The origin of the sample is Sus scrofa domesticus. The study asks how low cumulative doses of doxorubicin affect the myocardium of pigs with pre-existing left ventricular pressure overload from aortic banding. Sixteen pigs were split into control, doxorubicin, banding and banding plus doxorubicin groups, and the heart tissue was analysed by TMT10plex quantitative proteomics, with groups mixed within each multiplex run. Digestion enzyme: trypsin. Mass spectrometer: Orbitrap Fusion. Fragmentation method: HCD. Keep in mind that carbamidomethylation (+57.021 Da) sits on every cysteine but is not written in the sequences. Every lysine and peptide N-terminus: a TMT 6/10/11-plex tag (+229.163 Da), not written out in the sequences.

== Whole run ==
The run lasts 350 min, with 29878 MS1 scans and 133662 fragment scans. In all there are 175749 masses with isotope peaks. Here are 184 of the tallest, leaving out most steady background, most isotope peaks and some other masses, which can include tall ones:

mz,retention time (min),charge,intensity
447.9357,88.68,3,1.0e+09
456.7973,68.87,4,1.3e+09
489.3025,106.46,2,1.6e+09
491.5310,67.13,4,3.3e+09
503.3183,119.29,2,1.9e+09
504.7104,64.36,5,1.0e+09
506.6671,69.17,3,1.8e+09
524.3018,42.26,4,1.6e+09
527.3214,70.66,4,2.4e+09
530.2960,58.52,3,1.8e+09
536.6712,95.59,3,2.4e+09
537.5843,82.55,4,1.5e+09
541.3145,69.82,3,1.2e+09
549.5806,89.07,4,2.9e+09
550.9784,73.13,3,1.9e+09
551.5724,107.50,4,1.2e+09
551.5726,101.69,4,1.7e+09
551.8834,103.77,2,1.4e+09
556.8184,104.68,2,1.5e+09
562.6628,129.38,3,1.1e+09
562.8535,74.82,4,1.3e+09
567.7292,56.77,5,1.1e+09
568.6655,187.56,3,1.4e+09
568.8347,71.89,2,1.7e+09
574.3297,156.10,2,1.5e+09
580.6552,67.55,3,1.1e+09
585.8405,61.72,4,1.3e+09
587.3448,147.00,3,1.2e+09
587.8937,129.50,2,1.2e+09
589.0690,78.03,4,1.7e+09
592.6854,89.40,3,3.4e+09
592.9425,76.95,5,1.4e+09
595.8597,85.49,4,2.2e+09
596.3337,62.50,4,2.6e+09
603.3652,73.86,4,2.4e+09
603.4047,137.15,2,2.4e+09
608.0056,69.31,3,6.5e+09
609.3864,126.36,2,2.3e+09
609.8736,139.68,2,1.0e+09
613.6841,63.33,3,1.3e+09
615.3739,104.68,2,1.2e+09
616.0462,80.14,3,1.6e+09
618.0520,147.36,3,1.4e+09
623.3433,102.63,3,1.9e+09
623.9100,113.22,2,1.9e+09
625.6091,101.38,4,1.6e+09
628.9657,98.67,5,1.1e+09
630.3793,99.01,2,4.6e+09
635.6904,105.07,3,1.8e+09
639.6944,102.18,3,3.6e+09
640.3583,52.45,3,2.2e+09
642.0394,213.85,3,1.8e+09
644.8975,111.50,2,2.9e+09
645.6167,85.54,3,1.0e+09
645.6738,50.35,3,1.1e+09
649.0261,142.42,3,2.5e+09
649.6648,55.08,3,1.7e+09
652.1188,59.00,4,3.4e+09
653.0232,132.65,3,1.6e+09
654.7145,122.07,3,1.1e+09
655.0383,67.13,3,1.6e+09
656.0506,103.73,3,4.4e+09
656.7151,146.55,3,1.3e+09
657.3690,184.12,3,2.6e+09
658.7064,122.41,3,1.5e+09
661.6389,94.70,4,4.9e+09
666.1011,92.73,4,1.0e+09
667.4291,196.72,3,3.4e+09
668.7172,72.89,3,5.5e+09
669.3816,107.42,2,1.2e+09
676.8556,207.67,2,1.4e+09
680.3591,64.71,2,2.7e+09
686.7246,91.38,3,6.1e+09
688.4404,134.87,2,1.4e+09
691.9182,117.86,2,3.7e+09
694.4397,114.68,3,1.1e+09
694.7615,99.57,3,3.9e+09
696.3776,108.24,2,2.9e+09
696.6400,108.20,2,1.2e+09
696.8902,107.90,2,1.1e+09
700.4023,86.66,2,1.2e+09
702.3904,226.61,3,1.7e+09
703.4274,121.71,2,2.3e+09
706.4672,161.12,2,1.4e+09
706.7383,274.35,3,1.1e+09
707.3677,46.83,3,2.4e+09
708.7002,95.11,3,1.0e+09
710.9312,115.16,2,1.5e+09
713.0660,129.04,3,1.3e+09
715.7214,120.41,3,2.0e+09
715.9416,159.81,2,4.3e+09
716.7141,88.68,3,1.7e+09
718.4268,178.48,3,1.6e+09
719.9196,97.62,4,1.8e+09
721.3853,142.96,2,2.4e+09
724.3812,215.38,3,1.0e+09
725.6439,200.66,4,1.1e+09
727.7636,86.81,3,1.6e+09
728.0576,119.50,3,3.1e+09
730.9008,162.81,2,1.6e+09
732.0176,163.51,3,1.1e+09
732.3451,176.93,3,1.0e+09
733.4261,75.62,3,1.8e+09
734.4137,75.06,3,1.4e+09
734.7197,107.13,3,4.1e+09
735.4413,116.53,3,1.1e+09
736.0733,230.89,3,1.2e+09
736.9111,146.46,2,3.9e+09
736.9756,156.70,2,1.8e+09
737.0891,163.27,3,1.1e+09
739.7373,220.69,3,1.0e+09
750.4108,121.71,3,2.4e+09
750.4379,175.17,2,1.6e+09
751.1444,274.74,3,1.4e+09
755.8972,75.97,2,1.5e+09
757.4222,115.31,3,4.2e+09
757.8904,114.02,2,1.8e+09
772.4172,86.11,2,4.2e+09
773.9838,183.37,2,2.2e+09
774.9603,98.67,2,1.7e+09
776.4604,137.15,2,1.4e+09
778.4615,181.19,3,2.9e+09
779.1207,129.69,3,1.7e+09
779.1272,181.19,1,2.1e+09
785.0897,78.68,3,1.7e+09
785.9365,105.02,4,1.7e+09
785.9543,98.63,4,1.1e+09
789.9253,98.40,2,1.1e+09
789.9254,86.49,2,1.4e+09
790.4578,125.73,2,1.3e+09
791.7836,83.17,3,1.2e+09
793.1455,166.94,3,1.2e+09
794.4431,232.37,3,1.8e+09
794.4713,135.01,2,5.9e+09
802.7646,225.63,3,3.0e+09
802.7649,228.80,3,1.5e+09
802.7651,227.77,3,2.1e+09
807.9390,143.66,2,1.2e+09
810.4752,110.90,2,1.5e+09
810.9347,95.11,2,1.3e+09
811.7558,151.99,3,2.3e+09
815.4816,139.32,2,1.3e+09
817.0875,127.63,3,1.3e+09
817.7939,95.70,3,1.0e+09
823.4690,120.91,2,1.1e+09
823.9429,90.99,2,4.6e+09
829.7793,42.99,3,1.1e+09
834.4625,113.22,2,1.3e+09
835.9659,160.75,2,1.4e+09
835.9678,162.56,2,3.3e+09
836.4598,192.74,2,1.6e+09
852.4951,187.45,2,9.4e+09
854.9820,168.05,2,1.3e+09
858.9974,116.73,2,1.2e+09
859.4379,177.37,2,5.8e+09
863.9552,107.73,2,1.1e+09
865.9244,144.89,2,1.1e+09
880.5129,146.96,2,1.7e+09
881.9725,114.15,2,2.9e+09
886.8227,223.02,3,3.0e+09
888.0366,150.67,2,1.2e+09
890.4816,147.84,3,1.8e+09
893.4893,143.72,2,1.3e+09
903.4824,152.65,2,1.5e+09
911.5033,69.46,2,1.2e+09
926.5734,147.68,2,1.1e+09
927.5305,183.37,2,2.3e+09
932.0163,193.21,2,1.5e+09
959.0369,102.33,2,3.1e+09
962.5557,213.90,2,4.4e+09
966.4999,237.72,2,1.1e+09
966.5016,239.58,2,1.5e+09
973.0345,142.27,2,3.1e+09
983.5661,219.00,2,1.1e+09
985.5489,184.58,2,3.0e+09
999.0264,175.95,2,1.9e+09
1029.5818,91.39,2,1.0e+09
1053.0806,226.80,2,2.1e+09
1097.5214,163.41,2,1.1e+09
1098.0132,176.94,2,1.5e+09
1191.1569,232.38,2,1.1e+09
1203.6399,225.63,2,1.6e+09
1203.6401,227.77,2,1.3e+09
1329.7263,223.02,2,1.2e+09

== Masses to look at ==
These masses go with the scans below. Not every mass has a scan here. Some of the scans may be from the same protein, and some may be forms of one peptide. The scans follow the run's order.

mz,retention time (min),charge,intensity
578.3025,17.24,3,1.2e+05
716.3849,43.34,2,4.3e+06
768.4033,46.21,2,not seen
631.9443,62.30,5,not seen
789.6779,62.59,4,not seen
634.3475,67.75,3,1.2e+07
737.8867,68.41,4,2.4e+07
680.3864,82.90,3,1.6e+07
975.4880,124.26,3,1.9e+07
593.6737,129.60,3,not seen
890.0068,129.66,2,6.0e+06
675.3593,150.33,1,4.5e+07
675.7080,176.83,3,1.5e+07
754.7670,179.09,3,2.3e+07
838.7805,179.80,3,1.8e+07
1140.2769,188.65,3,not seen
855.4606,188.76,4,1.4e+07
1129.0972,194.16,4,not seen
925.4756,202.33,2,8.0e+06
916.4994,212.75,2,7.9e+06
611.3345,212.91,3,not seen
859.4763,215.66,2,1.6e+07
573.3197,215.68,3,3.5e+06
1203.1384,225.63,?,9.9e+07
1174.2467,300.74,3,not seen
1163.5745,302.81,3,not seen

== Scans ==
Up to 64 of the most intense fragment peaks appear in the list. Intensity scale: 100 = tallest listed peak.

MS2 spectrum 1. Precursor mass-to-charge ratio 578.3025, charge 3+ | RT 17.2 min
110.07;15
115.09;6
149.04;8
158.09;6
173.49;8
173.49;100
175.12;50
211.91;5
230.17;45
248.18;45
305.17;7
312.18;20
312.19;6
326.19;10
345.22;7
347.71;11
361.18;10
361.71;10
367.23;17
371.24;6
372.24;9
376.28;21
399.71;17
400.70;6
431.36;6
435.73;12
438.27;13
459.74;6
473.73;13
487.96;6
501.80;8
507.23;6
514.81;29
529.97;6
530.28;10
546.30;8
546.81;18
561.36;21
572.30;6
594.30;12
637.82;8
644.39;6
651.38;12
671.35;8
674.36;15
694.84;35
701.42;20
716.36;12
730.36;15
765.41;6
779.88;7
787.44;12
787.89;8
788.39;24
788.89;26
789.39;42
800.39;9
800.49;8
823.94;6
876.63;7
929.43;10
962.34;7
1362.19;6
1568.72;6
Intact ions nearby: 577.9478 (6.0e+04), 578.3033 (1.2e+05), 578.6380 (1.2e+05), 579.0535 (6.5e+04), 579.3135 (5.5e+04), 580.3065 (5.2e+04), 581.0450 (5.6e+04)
Peak labels: 175.12 y1; 230.17 whole tag; 694.84 b10++; 674.36 y6; 730.36 b11++; 473.73 b6++; 594.30 b8++; 787.44 y7; 929.43 b6-NH3; 530.28 b7++; 372.24 b2; 800.39 b5-NH3; 671.35 b4-NH3; 546.30 y5; 637.82 b9++; 345.22 y3; 572.30 precursor-H2O+++; 400.70 b5-NH3++; 158.09 y1-NH3
Matches:
1) AACREEIQSNAVR (0.99)

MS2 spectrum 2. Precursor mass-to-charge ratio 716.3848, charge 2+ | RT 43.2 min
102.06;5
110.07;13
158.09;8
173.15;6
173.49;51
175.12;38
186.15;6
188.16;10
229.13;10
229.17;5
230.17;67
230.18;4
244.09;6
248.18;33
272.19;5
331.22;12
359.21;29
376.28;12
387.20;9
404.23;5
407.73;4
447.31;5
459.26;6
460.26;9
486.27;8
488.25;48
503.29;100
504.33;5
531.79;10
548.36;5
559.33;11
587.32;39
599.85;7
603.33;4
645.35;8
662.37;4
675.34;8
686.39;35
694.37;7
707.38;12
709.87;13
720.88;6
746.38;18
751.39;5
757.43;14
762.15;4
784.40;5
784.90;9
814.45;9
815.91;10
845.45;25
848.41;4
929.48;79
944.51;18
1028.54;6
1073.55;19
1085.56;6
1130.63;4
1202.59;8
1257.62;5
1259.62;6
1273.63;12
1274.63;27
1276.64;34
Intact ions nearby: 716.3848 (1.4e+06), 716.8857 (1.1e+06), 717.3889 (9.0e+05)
Peak labels: 503.29 y5; 929.48 b7; 230.17 whole tag; 488.25 b2; 587.32 b3; 175.12 y1; 686.39 b4; 359.21 b1; 845.45 y9; 1073.55 y11; 746.38 y8; 944.51 y10; 757.43 b5; 331.22 a1; 707.38 precursor-H2O++; 559.33 a3; 229.13 y2-NH3; 387.20 y4-NH3; 460.26 a2; 814.45 b6; 158.09 y1-NH3; 675.34 y7; 486.27 y5-NH3; 1085.56 b9; 244.09 internal AGD; 1028.54 b8; 404.23 y4; 102.06 E immonium
Matches:
1) EEVVAGDVGTAR (0.99)

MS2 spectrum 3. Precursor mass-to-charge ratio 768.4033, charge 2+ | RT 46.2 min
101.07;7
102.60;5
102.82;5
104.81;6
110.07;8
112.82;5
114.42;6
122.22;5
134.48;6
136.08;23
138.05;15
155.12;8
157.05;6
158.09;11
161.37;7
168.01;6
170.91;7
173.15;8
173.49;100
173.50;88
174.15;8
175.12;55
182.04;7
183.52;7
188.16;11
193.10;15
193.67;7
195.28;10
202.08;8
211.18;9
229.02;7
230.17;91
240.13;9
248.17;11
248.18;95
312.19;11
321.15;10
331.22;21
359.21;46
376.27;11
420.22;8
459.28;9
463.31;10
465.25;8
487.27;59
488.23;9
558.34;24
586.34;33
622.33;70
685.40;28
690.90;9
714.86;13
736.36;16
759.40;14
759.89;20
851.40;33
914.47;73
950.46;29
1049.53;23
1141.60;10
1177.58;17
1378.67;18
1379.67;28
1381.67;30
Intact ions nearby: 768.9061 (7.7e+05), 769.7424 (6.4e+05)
Peak labels: 230.17 whole tag; 914.47 b7; 622.33 y5; 487.27 b2; 175.12 y1; 359.21 b1; 586.34 b3; 851.40 y8; 950.46 y9; 685.40 b4; 558.34 a3; 1049.53 y10; 136.08 Y immonium; 331.22 a1; 759.89 precursor-NH3++; 1177.58 y11; 759.40 precursor-H2O++; 158.09 y1-NH3; 321.15 y2-NH3; 1141.60 b9; 459.28 a2; 101.07 Q immonium
Matches:
1) EQVVGGDVQGYR (0.99)

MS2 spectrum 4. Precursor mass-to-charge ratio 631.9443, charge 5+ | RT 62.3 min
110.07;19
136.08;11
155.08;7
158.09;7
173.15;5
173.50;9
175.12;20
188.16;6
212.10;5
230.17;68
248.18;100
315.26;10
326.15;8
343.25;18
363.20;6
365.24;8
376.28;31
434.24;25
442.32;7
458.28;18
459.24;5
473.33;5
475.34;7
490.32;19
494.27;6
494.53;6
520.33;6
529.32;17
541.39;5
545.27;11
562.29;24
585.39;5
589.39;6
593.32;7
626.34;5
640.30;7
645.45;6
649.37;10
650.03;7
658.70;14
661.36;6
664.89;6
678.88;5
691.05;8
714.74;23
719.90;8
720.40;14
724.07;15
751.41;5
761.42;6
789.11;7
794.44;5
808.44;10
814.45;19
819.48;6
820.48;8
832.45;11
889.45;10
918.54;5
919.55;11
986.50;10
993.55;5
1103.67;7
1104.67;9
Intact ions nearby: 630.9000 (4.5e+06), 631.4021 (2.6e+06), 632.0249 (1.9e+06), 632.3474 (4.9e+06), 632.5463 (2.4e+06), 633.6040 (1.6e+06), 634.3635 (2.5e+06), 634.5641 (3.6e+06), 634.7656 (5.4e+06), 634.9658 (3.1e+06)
Peak labels: 230.17 whole tag; 434.24 y4; 562.29 y5; 175.12 y1; 814.45 b6; 110.07 H immonium; 343.25 b1; 458.28 b2; 529.32 b3; 724.07 b16+++; 658.70 b14+++; 832.45 b20+++; 545.27 y5-NH3; 986.50 y10; 889.45 y9; 315.26 a1; 326.15 internal PGGN; 691.05 b15+++; 158.09 y1-NH3; 363.20 y3; 661.36 y6; 794.44 b19+++; 212.10 internal PGG
Matches:
1) LDAIGDHDRPPAKEPVPGGNVQATSR (0.99)
Another precursor seems to contribute: IVVAEGSK/2 at m/z 630.90, with 376.28 y1; 442.32 b2; 520.33 y3; 541.39 b3; 649.37 y4; 819.48 y6; 918.54 y7

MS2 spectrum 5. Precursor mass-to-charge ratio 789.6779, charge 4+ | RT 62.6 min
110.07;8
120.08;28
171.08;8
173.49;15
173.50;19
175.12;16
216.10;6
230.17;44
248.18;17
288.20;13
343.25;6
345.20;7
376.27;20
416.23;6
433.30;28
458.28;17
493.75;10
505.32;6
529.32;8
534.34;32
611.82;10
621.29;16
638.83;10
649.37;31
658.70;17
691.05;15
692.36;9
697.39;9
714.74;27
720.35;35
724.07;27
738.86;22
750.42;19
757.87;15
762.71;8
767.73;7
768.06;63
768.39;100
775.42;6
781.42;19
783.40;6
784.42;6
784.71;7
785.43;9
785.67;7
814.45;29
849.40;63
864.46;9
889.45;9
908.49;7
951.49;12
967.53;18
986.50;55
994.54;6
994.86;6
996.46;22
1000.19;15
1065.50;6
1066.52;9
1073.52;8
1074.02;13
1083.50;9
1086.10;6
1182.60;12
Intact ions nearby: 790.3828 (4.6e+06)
The same neutral mass as scan 4, at another charge and at about the same time. Shared peaks include scan 4's b3, b6, b14+++, b15+++, b16+++, y1, y9 and y10.
Peak labels: 986.50 y10; 230.17 whole tag; 814.45 b6; 724.07 b16+++; 781.42 y20+++; 967.53 y17++; 658.70 b14+++; 458.28 b2; 175.12 y1; 691.05 b15+++; 611.82 b9++; 493.75 y10++; 785.43 precursor-NH3++++; 697.39 y18+++; 889.45 y9; 110.07 H immonium; 529.32 b3; 785.67 precursor-NH3++++ 13C; 775.42 b18+++; 994.54 b25+++; 343.25 b1
Matches:
1) LDAIGDHDRPPAKEPVPGGNVQATSR (0.90)
Another precursor seems to contribute: SCSGVEFSTSGSSNTDTGK/3 at m/z 789.38, with 376.27 y1; 433.30 y2; 534.34 y3; 621.29 b4; 649.37 y4; 720.35 b5; 750.42 y5; 849.40 b6; 864.46 y6; 951.49 y7; 996.46 b7; 1083.50 b8

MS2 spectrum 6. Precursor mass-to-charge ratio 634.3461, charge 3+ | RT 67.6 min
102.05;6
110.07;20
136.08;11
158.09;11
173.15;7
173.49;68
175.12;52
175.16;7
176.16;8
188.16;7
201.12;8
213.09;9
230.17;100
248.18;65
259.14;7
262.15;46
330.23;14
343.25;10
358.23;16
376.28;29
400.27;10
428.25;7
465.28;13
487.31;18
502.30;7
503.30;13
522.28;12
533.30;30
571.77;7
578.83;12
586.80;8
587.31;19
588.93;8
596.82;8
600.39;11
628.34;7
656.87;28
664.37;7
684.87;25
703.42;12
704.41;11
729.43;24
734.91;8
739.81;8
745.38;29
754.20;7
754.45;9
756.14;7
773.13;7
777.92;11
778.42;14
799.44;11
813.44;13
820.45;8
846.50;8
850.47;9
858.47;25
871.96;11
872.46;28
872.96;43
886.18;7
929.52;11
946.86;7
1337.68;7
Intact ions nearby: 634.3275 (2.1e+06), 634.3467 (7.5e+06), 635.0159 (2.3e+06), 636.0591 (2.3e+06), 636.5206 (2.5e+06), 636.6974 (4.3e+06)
Peak labels: 230.17 whole tag; 175.12 y1; 533.30 y5; 745.38 y7; 858.47 b6; 684.87 b11++; 729.43 b5; 487.31 b3; 778.42 b13++ 13C; 813.44 b14++; 578.83 b9++; 522.28 y10++; 777.92 b13++; 158.09 y1-NH3; 600.39 b4; 929.52 b7; 400.27 b2; 586.80 y11++; 628.34 precursor-H2O+++; 259.14 y2-NH3; 102.05 E immonium
Matches:
1) GISLEEAARPDVSATR (0.99)

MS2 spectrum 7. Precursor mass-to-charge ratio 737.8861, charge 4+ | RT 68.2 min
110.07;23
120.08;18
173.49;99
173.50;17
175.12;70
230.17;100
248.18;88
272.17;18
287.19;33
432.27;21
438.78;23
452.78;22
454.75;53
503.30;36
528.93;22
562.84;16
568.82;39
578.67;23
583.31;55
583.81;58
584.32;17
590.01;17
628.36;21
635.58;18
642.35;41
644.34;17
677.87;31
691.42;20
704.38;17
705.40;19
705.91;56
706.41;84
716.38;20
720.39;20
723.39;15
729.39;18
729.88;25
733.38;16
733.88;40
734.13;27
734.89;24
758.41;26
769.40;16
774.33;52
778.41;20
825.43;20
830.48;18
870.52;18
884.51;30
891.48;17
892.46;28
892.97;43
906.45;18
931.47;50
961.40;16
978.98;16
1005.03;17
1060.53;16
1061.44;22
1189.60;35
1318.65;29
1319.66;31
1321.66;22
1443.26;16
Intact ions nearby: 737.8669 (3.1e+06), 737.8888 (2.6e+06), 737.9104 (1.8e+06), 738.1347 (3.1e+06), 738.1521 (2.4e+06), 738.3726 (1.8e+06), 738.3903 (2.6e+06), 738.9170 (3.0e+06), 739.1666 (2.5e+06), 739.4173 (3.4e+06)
Peak labels: 230.17 whole tag; 175.12 y1; 583.81 y10++ 13C; 583.31 y10++; 454.75 y8++; 892.97 b12++ 13C; 642.35 b7++; 568.82 b6++; 677.87 b8++; 892.46 b12++; 734.89 b9++; 432.27 b3++; 778.41 b10++; 120.08 F immonium; 584.32 y5; 891.48 y8-NH3; 1060.53 b15-H2O++; 769.40 b10-H2O++; 733.38 precursor-H2O++++; 978.98 y18++; 723.39 y6-NH3
Matches:
1) KFEEGSFANSIDQEPARPQPSR (0.98)

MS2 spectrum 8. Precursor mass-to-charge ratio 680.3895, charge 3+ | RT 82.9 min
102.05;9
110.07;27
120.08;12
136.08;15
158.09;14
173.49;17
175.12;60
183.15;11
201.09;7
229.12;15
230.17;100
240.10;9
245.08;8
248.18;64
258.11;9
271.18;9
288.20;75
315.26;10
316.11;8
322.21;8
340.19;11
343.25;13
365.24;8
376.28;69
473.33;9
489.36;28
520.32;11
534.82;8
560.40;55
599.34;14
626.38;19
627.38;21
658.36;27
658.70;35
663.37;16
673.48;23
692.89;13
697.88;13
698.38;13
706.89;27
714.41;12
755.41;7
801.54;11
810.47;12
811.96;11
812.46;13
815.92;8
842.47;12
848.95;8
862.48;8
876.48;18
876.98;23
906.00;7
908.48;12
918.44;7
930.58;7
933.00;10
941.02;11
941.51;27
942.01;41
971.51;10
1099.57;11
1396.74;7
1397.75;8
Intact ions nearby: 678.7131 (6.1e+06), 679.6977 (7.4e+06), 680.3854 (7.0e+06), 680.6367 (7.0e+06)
Peak labels: 230.17 whole tag; 288.20 y2; 175.12 y1; 706.89 b11++; 876.98 b14++ 13C; 627.38 y5; 626.38 b4-NH3; 876.48 b14++; 663.37 b10++; 158.09 y1-NH3; 599.34 b9++; 698.38 b11-H2O++ 13C; 697.88 b11-H2O++; 812.46 b13++ 13C; 343.25 b1; 842.47 y7; 810.47 b6-NH3; 714.41 y6; 1099.57 y9; 811.96 b13++; 340.19 internal PLE; 971.51 y8; 315.26 a1; 271.18 y2-NH3; 102.05 E immonium; 1397.75 y12 13C; 322.21 b4++; 534.82 b8++; 848.95 y15++; 1396.74 y12; 755.41 b12++
Matches:
1) LGSRPSIQEQSPLELR (0.90)

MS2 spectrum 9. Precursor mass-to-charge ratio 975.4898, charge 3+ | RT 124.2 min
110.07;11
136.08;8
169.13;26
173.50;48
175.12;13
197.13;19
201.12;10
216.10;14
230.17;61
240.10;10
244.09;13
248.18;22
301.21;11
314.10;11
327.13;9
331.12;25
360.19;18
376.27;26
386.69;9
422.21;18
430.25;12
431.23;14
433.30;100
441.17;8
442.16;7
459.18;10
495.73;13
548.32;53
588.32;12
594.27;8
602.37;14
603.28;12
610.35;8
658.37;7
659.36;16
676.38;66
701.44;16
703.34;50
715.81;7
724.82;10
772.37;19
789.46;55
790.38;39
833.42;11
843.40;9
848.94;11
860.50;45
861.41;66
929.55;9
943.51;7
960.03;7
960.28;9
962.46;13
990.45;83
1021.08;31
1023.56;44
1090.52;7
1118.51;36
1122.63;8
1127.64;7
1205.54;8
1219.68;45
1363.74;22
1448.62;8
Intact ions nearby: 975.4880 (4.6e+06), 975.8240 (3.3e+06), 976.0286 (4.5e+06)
Peak labels: 433.30 y2; 990.45 b8; 861.41 b7; 676.38 y4; 230.17 whole tag; 789.46 y5; 548.32 y3; 703.34 b5; 1219.68 y9; 860.50 y6; 1023.56 y7; 790.38 b6; 1118.51 b9; 376.27 y1; 169.13 internal PV-CO; 331.12 internal SQD; 1363.74 y11; 197.13 internal PV; 772.37 b6-H2O; 360.19 internal PVY; 659.36 y4-NH3; 216.10 internal QS; 431.23 internal PVYA; 962.46 a8; 244.09 internal QD; 588.32 b4; 430.25 b2; 301.21 b1; 833.42 a7; 459.18 internal QSQD; 843.40 b7-H2O; 1448.62 b12; 136.08 Y immonium; 1122.63 y8; 610.35 y9++; 1205.54 b10; 658.37 y4-H2O; 1090.52 a9
Matches:
1) AEGTDSAEQSQDIGSPVYALQDGK (0.99)

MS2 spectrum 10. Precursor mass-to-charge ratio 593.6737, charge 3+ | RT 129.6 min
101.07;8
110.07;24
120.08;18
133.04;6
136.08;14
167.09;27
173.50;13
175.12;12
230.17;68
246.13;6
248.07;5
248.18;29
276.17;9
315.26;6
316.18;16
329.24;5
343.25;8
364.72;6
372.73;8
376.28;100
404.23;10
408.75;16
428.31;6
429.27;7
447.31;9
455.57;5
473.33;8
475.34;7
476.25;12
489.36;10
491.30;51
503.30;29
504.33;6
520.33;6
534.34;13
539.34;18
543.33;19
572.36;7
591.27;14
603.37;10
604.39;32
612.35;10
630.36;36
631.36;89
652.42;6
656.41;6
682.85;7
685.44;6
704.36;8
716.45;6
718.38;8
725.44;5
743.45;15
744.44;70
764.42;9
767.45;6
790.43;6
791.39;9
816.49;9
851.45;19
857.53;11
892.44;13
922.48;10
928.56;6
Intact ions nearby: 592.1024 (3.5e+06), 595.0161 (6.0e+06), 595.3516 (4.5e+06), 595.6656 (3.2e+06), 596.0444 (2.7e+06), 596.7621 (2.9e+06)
Peak labels: 376.28 y1; 631.36 b4; 744.44 b5; 230.17 whole tag; 491.30 y2; 604.39 y3; 503.30 b3; 851.45 y5; 857.53 b6; 922.48 y6; 603.37 a4; 404.23 b2; 764.42 y4; 101.07 Q immonium; 716.45 a5; 928.56 b7; 133.04 C(cam) immonium; 248.07 internal SC
Matches:
1) SSVQLLASCIDK (0.99)

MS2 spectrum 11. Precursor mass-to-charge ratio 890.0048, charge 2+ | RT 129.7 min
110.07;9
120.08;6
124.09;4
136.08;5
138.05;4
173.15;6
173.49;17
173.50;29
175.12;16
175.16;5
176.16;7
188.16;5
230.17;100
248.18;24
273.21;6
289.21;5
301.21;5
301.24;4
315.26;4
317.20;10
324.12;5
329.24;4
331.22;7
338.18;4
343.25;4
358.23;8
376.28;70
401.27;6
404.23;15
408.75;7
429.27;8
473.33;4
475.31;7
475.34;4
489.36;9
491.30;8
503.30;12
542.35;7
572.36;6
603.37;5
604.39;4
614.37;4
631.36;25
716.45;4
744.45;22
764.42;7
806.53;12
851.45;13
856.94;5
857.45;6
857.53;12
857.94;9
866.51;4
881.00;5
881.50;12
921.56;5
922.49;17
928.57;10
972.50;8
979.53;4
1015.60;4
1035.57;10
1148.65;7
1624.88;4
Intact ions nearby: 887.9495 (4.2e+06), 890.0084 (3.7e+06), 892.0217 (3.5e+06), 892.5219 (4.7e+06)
Same neutral mass as scan 10, in a different charge state and at about the same time. Shared peaks include scan 10's b6, b7, y1, y2, y3, y4, y5 and y6.
Peak labels: 230.17 whole tag; 376.28 y1; 631.36 b4; 744.45 b5; 922.49 y6; 404.23 b2; 851.45 y5; 503.30 b3; 857.53 b6; 881.50 precursor-NH3++; 928.57 b7; 1035.57 y7; 317.20 b1; 491.30 y2; 764.42 y4; 475.31 a3; 1148.65 y8; 603.37 a4; 881.00 precursor-H2O++; 289.21 a1; 1015.60 b8; 604.39 y3; 716.45 a5
Matches:
1) SSVQLLASCIDK (0.99)

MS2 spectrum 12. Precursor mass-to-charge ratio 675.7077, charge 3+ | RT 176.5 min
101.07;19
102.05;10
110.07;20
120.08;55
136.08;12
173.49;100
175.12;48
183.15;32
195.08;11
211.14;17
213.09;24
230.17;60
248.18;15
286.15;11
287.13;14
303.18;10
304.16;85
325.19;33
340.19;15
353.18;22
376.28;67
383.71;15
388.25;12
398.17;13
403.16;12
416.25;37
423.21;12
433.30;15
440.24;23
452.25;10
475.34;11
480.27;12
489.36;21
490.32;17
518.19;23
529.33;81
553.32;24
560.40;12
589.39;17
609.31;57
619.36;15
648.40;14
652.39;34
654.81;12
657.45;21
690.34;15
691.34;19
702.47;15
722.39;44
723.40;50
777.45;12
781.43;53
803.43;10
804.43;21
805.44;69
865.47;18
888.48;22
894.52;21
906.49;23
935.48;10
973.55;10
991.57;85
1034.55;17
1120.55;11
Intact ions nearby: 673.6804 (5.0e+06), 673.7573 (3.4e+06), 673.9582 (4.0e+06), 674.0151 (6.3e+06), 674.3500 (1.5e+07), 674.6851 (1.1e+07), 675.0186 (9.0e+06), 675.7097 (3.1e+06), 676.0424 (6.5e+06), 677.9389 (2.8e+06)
Peak labels: 991.57 y8; 529.33 b2; 805.44 b4; 230.17 whole tag; 120.08 F immonium; 781.43 y6; 175.12 y1; 416.25 b1; 652.39 y5; 553.32 y4; 906.49 b5; 440.24 y3; 888.48 b5-H2O; 894.52 y7; 110.07 H immonium; 101.07 Q immonium; 1034.55 b6; 340.19 internal PLE; 648.40 a3; 423.21 y3-NH3; 388.25 a1; 777.45 a4; 286.15 y2-NH3; 973.55 y8-H2O; 102.05 E immonium; 303.18 y2
Matches:
1) WLFETQPLEVIHQR (0.99)

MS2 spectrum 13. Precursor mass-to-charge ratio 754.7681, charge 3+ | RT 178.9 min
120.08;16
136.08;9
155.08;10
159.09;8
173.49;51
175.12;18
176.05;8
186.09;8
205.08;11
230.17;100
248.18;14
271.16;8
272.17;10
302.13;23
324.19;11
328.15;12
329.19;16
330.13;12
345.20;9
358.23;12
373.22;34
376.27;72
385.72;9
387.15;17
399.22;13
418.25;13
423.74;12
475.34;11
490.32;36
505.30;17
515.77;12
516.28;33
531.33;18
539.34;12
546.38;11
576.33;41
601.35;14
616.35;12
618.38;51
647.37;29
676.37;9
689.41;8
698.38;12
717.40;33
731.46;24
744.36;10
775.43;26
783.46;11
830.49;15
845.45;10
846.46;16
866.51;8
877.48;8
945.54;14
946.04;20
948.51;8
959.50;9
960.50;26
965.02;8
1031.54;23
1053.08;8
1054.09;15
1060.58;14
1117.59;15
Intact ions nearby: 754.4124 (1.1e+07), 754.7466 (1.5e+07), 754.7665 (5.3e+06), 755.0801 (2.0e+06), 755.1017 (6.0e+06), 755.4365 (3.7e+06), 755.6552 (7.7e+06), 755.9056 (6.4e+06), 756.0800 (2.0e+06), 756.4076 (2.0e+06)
Peak labels: 230.17 whole tag; 373.22 y3; 717.40 b4; 946.04 b12++ 13C; 175.12 y1; 531.33 b3; 120.08 F immonium; 830.49 b5; 945.54 b12++; 418.25 b2; 698.38 y6; 272.17 y2; 159.09 W immonium; 689.41 a4
Matches:
1) STLWLFETKPLDTPR (0.99)

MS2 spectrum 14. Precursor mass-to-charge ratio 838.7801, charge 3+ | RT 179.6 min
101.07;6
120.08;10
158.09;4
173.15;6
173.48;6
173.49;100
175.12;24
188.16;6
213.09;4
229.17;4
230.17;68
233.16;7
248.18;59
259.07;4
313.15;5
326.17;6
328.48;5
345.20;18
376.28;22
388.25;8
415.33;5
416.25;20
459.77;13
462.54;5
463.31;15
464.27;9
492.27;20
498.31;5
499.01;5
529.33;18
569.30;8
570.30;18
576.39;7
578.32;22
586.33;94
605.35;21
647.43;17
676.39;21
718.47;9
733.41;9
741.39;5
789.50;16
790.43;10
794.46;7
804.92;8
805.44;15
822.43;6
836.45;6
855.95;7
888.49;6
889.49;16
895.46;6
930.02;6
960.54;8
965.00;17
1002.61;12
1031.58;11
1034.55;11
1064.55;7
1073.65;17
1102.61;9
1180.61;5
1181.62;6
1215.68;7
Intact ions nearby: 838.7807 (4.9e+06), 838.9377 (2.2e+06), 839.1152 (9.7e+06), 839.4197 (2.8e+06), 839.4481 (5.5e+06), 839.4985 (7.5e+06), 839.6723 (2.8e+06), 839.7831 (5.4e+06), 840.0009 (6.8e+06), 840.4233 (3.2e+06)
Peak labels: 586.33 y5; 230.17 whole tag; 175.12 y1; 578.32 y10++; 676.39 b3; 416.25 b1; 529.33 b2; 965.00 b14++; 805.44 b4; 1034.55 b6; 120.08 F immonium; 804.92 y14++; 569.30 y5-NH3; 388.25 a1; 101.07 Q immonium; 888.49 b5-H2O; 326.17 internal PLD; 313.15 internal PSQ; 158.09 y1-NH3
Matches:
1) WLFETQPLDAINRDPSQVR (0.99)
Another precursor seems to contribute: DFLAGGVAAAISK/2 at m/z 839.50, with 376.28 y1; 463.31 y2; 492.27 b2; 576.39 y3; 605.35 b3; 647.43 y4; 718.47 y5; 733.41 b5; 789.50 y6; 790.43 b6; 889.49 b7; 960.54 b8; 1002.61 y9; 1031.58 b9; 1073.65 y10; 1102.61 b10; 1215.68 b11

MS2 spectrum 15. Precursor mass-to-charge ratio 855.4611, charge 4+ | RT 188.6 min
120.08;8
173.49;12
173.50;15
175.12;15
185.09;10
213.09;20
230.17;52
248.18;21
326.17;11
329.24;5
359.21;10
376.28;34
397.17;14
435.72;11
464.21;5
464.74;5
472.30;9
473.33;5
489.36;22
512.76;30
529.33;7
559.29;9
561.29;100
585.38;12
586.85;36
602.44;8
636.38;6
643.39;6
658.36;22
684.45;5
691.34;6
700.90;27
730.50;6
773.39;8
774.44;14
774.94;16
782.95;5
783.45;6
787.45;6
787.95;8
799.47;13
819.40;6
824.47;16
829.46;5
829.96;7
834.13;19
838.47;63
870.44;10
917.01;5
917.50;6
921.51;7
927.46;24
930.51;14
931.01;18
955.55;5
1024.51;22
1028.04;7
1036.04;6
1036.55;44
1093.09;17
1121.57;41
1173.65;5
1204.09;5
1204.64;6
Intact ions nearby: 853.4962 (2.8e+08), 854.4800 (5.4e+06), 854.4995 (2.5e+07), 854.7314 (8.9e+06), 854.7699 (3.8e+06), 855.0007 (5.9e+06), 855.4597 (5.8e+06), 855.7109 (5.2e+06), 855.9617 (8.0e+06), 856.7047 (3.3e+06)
Peak labels: 561.29 y10++; 838.47 b10++; 230.17 whole tag; 1036.55 b14++; 1121.57 y10; 512.76 y9++; 700.90 b8++; 927.46 y8; 1024.51 y9; 658.36 y5; 213.09 internal PD; 931.01 b12++ 13C; 1093.09 b15++; 774.94 b9++ 13C; 175.12 y1; 930.51 b12++; 774.44 b9++; 397.17 internal PSPD; 799.47 b5; 585.38 b3; 326.17 internal PDL; 435.72 y7++; 359.21 b1; 185.09 internal PS; 870.44 y7; 472.30 b2; 559.29 y4; 120.08 F immonium; 773.39 y6; 1028.04 b14-NH3++; 829.96 b10-NH3++; 921.51 b12-H2O++; 643.39 b7++; 684.45 b4; 829.46 b10-H2O++; 464.21 internal PPGPD
Matches:
1) EILVDEKDFQPSPDLIPPGPDVQQQR (0.99)

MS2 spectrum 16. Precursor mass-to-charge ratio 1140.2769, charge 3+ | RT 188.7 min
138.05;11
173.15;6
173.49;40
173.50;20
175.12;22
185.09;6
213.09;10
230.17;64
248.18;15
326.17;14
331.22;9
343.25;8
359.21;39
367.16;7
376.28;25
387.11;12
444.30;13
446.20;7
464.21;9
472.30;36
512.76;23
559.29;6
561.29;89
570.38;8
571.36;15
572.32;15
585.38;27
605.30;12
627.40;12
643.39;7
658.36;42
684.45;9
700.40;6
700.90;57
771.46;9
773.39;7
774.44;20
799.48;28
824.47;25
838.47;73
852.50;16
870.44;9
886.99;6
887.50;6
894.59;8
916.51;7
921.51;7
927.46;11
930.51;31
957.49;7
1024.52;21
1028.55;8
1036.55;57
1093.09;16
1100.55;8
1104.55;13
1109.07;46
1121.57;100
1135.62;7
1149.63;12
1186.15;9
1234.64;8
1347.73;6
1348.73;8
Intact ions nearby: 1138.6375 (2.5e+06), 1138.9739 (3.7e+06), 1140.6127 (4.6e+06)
Same neutral mass as scan 15, at another charge and at about the same time. Recurring here: scan 15's y5, y6, y7, y8, y9, y9++, y10 and y10++.
Peak labels: 1121.57 y10; 561.29 y10++; 838.47 b10++; 230.17 whole tag; 700.90 b8++; 1036.55 b14++; 658.36 y5; 359.21 b1; 472.30 b2; 930.51 b12++; 799.48 b5; 585.38 b3; 512.76 y9++; 175.12 y1; 1024.52 y9; 774.44 b9++; 1093.09 b15++; 326.17 internal PDL; 1104.55 y10-NH3; 444.30 a2; 1149.63 b16++; 927.46 y8; 213.09 internal PD; 684.45 b4; 331.22 a1; 870.44 y7; 464.21 internal PPGPD; 1348.73 y12 13C; 921.51 b12-H2O++; 367.16 internal PGPD; 643.39 b7++; 773.39 y6; 559.29 y4; 185.09 internal PS; 1347.73 y12
Matches:
1) EILVDEKDFQPSPDLIPPGPDVQQQR (0.99)

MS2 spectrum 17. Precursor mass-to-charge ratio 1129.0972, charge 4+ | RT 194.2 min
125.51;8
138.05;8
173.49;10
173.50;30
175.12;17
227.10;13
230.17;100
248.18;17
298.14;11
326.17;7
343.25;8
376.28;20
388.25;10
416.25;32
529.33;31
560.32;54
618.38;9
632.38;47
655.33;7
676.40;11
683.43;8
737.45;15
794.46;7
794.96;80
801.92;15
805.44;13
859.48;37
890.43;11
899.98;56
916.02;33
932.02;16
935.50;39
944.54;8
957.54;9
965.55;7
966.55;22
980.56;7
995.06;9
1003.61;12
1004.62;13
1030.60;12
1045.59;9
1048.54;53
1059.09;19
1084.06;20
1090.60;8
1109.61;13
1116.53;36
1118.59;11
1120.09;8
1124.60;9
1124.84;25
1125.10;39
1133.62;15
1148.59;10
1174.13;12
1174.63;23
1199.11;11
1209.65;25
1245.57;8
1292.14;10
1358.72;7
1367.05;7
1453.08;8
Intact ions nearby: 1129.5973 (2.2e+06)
Peak labels: 230.17 whole tag; 794.96 b9++; 899.98 y15++; 560.32 y5; 1048.54 y18++; 632.38 b6++; 935.50 y16++; 1125.10 precursor-NH3++++ 13C; 859.48 b10++; 1116.53 y11; 916.02 b11++; 416.25 b1; 529.33 b2; 1209.65 b17++; 1124.84 precursor-NH3++++; 1174.63 b16++ 13C; 966.55 b12++; 1084.06 y19++; 1059.09 b14++; 175.12 y1; 737.45 b8++; 801.92 y13++; 805.44 b4; 227.10 internal PE; 1109.61 b15++; 1174.13 b16++; 1199.11 y21++; 298.14 internal EAP; 676.40 b3; 890.43 y9; 388.25 a1; 1148.59 y20++; 957.54 b12-H2O++; 1124.60 precursor-H2O++++; 995.06 b13++; 683.43 internal KPLD; 1245.57 y12; 326.17 internal PLD
Matches:
1) WLFETKPLDELTGQTEAPEAPVKEPEASGDVQGTR (0.99)

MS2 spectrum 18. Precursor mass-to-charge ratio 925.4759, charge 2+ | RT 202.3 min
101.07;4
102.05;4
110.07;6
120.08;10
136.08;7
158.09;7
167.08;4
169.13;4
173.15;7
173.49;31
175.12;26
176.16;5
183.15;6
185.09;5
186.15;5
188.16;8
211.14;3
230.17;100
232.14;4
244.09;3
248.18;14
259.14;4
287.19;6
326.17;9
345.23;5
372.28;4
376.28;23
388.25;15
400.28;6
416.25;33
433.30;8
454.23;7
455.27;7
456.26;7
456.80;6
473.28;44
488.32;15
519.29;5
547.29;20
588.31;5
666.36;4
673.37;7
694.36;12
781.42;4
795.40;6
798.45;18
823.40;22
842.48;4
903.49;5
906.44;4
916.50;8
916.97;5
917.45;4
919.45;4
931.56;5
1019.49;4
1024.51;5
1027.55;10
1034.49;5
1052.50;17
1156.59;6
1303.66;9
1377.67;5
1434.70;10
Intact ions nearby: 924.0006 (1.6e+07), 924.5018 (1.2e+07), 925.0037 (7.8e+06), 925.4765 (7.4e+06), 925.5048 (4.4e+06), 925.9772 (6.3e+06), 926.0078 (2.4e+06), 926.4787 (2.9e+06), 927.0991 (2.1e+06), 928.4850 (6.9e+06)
Peak labels: 230.17 whole tag; 473.28 y4; 416.25 b1; 175.12 y1; 823.40 b4; 547.29 b2; 798.45 y7; 1052.50 b6; 388.25 a1; 694.36 b3; 1027.55 y9; 120.08 F immonium; 1434.70 y12; 326.17 internal PLD; 1303.66 y11; 456.26 y4-NH3; 455.27 y4-H2O; 158.09 y1-NH3; 454.23 internal QPLD; 183.15 internal PL-CO; 795.40 a4; 1156.59 y10; 588.31 y5; 1024.51 a6; 519.29 a2; 1034.49 b6-H2O; 345.23 y3; 1377.67 b9; 916.97 precursor-NH3++; 781.42 y7-NH3; 906.44 b5-H2O; 666.36 a3; 232.14 y2; 102.05 E immonium; 101.07 Q immonium; 211.14 internal PL; 244.09 internal DQ
Matches:
1) WMFETQPLDQLGR (0.99)

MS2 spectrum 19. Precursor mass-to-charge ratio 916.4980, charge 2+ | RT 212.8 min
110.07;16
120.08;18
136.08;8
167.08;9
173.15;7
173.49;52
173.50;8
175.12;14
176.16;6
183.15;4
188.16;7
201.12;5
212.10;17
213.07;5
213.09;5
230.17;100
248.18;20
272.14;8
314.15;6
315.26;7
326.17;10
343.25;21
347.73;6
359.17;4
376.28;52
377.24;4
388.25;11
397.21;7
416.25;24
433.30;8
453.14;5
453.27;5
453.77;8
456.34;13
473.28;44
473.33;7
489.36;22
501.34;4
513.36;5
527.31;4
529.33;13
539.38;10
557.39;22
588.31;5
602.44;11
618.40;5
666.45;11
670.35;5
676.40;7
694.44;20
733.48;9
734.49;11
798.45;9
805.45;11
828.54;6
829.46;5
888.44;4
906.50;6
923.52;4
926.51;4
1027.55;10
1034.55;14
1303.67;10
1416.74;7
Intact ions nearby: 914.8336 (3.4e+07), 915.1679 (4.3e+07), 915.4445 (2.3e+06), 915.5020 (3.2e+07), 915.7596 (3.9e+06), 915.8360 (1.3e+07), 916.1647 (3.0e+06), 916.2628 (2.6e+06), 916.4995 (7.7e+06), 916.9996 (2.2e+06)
Compared with scan 14, this peptide measures about 682.34 Da lighter. Recurring here: scan 14's b1, b2, b3, b4, b6 and y1.
Peak labels: 230.17 whole tag; 473.28 y4; 416.25 b1; 120.08 F immonium; 1034.55 b6; 175.12 y1; 529.33 b2; 388.25 a1; 805.45 b4; 1303.67 y11; 1027.55 y9; 326.17 internal PLD; 798.45 y7; 272.14 y2-NH3; 676.40 b3; 1416.74 y12; 397.21 internal PLDA; 906.50 b5; 588.31 y5; 501.34 a2; 926.51 y8
Matches:
1) WLFETQPLDAINR (0.99)

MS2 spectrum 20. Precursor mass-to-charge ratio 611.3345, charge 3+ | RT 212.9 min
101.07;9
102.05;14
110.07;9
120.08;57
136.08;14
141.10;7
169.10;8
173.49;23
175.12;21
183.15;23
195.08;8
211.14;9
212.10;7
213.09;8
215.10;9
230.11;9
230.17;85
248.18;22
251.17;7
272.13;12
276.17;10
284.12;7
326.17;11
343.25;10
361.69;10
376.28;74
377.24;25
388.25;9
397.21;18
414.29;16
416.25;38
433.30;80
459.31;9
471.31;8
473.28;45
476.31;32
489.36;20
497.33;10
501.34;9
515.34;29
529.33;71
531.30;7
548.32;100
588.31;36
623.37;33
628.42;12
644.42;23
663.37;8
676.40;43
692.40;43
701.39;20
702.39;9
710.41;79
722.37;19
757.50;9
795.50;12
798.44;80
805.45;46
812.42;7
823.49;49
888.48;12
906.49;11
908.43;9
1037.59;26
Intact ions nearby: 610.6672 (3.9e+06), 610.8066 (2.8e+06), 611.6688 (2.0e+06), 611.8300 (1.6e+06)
Same neutral mass as scan 19, at another charge and at about the same time. The peaks in common include scan 19's b2, b3, b4, b5, y1, y4, y5 and y7.
Peak labels: 230.17 whole tag; 798.44 y7; 529.33 b2; 120.08 F immonium; 805.45 b4; 473.28 y4; 676.40 b3; 416.25 b1; 588.31 y5; 175.12 y1; 701.39 y6; 397.21 internal PLDA; 102.05 E immonium; 272.13 y2-NH3; 888.48 b5-H2O; 326.17 internal PLD; 906.49 b5; 101.07 Q immonium; 388.25 a1; 501.34 a2
Matches:
1) WLFETQPLDAINR (0.99)

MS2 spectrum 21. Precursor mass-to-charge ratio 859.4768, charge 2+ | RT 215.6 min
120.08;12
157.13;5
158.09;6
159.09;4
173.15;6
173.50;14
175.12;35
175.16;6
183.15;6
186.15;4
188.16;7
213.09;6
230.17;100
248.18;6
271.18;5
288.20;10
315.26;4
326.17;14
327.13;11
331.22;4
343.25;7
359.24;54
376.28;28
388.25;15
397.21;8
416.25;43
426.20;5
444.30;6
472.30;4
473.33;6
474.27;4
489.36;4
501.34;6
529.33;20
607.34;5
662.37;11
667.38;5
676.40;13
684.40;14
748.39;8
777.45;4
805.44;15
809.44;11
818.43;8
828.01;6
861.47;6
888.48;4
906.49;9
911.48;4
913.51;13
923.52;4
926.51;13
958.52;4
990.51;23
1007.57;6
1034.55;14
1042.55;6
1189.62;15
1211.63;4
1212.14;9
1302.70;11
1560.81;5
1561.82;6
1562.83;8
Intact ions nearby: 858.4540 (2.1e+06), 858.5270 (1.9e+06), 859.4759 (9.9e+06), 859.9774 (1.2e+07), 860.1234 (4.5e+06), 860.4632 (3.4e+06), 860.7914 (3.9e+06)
Peak labels: 230.17 whole tag; 359.24 y3; 416.25 b1; 175.12 y1; 529.33 b2; 388.25 a1; 1189.62 y10; 805.44 b4; 326.17 internal PLD; 684.40 y6; 1034.55 b6; 913.51 y8; 676.40 b3; 120.08 F immonium; 1302.70 y11; 288.20 y2; 906.49 b5; 397.21 internal PLDA; 158.09 y1-NH3; 501.34 a2; 1042.55 y9; 667.38 y6-NH3; 271.18 y2-NH3; 159.09 W immonium; 474.27 y4; 777.45 a4; 888.48 b5-H2O
Matches:
1) WIFETQPLDAIR (0.99)

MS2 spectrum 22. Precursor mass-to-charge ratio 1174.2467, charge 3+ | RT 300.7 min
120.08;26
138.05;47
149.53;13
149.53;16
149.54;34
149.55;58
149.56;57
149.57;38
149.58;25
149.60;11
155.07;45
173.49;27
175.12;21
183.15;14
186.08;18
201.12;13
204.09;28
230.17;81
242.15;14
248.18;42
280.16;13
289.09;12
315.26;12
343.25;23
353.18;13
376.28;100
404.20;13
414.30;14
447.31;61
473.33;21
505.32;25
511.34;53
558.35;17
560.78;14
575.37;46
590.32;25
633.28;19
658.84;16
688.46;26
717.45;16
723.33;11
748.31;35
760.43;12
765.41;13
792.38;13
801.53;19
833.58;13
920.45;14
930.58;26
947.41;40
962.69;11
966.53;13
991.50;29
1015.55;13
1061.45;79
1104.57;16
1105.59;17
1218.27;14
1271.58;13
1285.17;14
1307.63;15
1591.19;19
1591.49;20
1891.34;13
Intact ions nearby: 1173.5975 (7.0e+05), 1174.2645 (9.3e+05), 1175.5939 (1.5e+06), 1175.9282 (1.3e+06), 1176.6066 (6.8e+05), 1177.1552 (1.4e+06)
Peak labels: 230.17 whole tag; 511.34 b3; 991.50 y10; 120.08 F immonium; 590.32 y6; 343.25 b1; 175.12 y1; 1104.57 y11; 920.45 y9; 760.43 y8; 315.26 a1
Matches:
1) LPAPGSN[Deamidated]GNLEDM[Oxidation]DLEFQQLLACGLGTSVAR as its M+1 isotope (0.65)
2) LPAPGSNGN[Deamidated]LEDM[Oxidation]DLEFQQLLACGLGTSVAR as its M+1 isotope (0.15)

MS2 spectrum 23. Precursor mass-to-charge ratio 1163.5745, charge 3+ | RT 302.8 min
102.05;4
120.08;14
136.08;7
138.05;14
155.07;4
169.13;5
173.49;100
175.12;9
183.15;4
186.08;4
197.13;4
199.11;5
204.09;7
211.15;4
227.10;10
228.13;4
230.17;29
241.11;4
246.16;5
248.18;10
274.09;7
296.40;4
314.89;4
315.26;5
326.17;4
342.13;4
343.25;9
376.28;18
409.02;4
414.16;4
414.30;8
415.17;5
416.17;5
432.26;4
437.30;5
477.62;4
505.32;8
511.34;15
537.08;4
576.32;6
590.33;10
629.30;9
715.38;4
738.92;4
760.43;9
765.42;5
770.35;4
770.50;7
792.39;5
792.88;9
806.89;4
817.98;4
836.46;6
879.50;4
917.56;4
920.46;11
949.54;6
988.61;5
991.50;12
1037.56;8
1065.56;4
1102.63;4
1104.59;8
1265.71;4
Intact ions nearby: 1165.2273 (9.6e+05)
Peak labels: 230.17 whole tag; 511.34 b3; 120.08 F immonium; 991.50 y10; 920.46 y9; 590.33 y6; 760.43 y8; 343.25 b1; 175.12 y1; 1037.56 b9; 1104.59 y11; 315.26 a1; 246.16 y2; 228.13 internal GLG; 432.26 y4; 342.13 internal DPE; 102.05 E immonium
Matches:
1) LPAPGSNGNLEDMDPEFQQLLACGLGTSVAR as its M+2 isotope (0.35)
2) LPAPGSN[Deamidated]GNLEDMDPEFQQLLACGLGTSVAR as its M+1 isotope (0.30)
3) LPAPGSNGNLEDMDPEFQ[Deamidated]QLLACGLGTSVAR as its M+1 isotope (0.10)
4) LPAPGSNGNLEDMDPEFQQ[Deamidated]LLACGLGTSVAR as its M+1 isotope (0.10)

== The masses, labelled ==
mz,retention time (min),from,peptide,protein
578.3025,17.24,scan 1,AACREEIQSNAVR,XIRP1
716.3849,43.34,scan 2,EEVVAGDVGTAR,XIRP1
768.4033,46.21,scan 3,EQVVGGDVQGYR,XIRP1
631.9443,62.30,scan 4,LDAIGDHDRPPAKEPVPGGNVQATSR,XIRP1
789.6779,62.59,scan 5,LDAIGDHDRPPAKEPVPGGNVQATSR,XIRP1
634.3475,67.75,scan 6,GISLEEAARPDVSATR,XIRP1
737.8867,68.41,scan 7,KFEEGSFANSIDQEPARPQPSR,XIRP1
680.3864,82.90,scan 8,LGSRPSIQEQSPLELR,XIRP1
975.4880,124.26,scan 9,AEGTDSAEQSQDIGSPVYALQDGK,XIRP1
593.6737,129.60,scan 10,SSVQLLASCIDK,XIRP1
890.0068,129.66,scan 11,SSVQLLASCIDK,XIRP1
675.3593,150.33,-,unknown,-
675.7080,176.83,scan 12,WLFETQPLEVIHQR,XIRP1
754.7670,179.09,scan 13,STLWLFETKPLDTPR,XIRP1
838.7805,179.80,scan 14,WLFETQPLDAINRDPSQVR,XIRP1
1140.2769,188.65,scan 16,EILVDEKDFQPSPDLIPPGPDVQQQR,XIRP1
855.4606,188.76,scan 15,EILVDEKDFQPSPDLIPPGPDVQQQR,XIRP1
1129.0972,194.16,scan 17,WLFETKPLDELTGQTEAPEAPVKEPEASGDVQGTR,XIRP1
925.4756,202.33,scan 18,WMFETQPLDQLGR,XIRP1
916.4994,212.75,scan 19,WLFETQPLDAINR,XIRP1
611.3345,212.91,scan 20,WLFETQPLDAINR,XIRP1
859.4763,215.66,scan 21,WIFETQPLDAIR,XIRP1
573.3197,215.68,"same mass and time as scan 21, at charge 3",WIFETQPLDAIR,XIRP1
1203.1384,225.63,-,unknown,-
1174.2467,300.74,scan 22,LPAPGSN[Deamidated]GNLEDM[Oxidation]DLEFQQLLACGLGTSVAR as its M+1 isotope (uncertain),"XIRP1, if the peptide is right"
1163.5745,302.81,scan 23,LPAPGSNGNLEDMDPEFQQLLACGLGTSVAR as its M+2 isotope (uncertain),a variant or close relative of XIRP1

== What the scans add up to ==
- Scans 1, 2, 3, 4, 5, 6, 7, 8, 9, 10, 11, 12, 13, 14, 15, 16, 17, 18, 19, 20, 21 and 23: 18 peptides of Xin actin binding repeat containing 1 (XIRP1, A0A8D1GT57) or of its close relatives. Scan 22 may belong here too.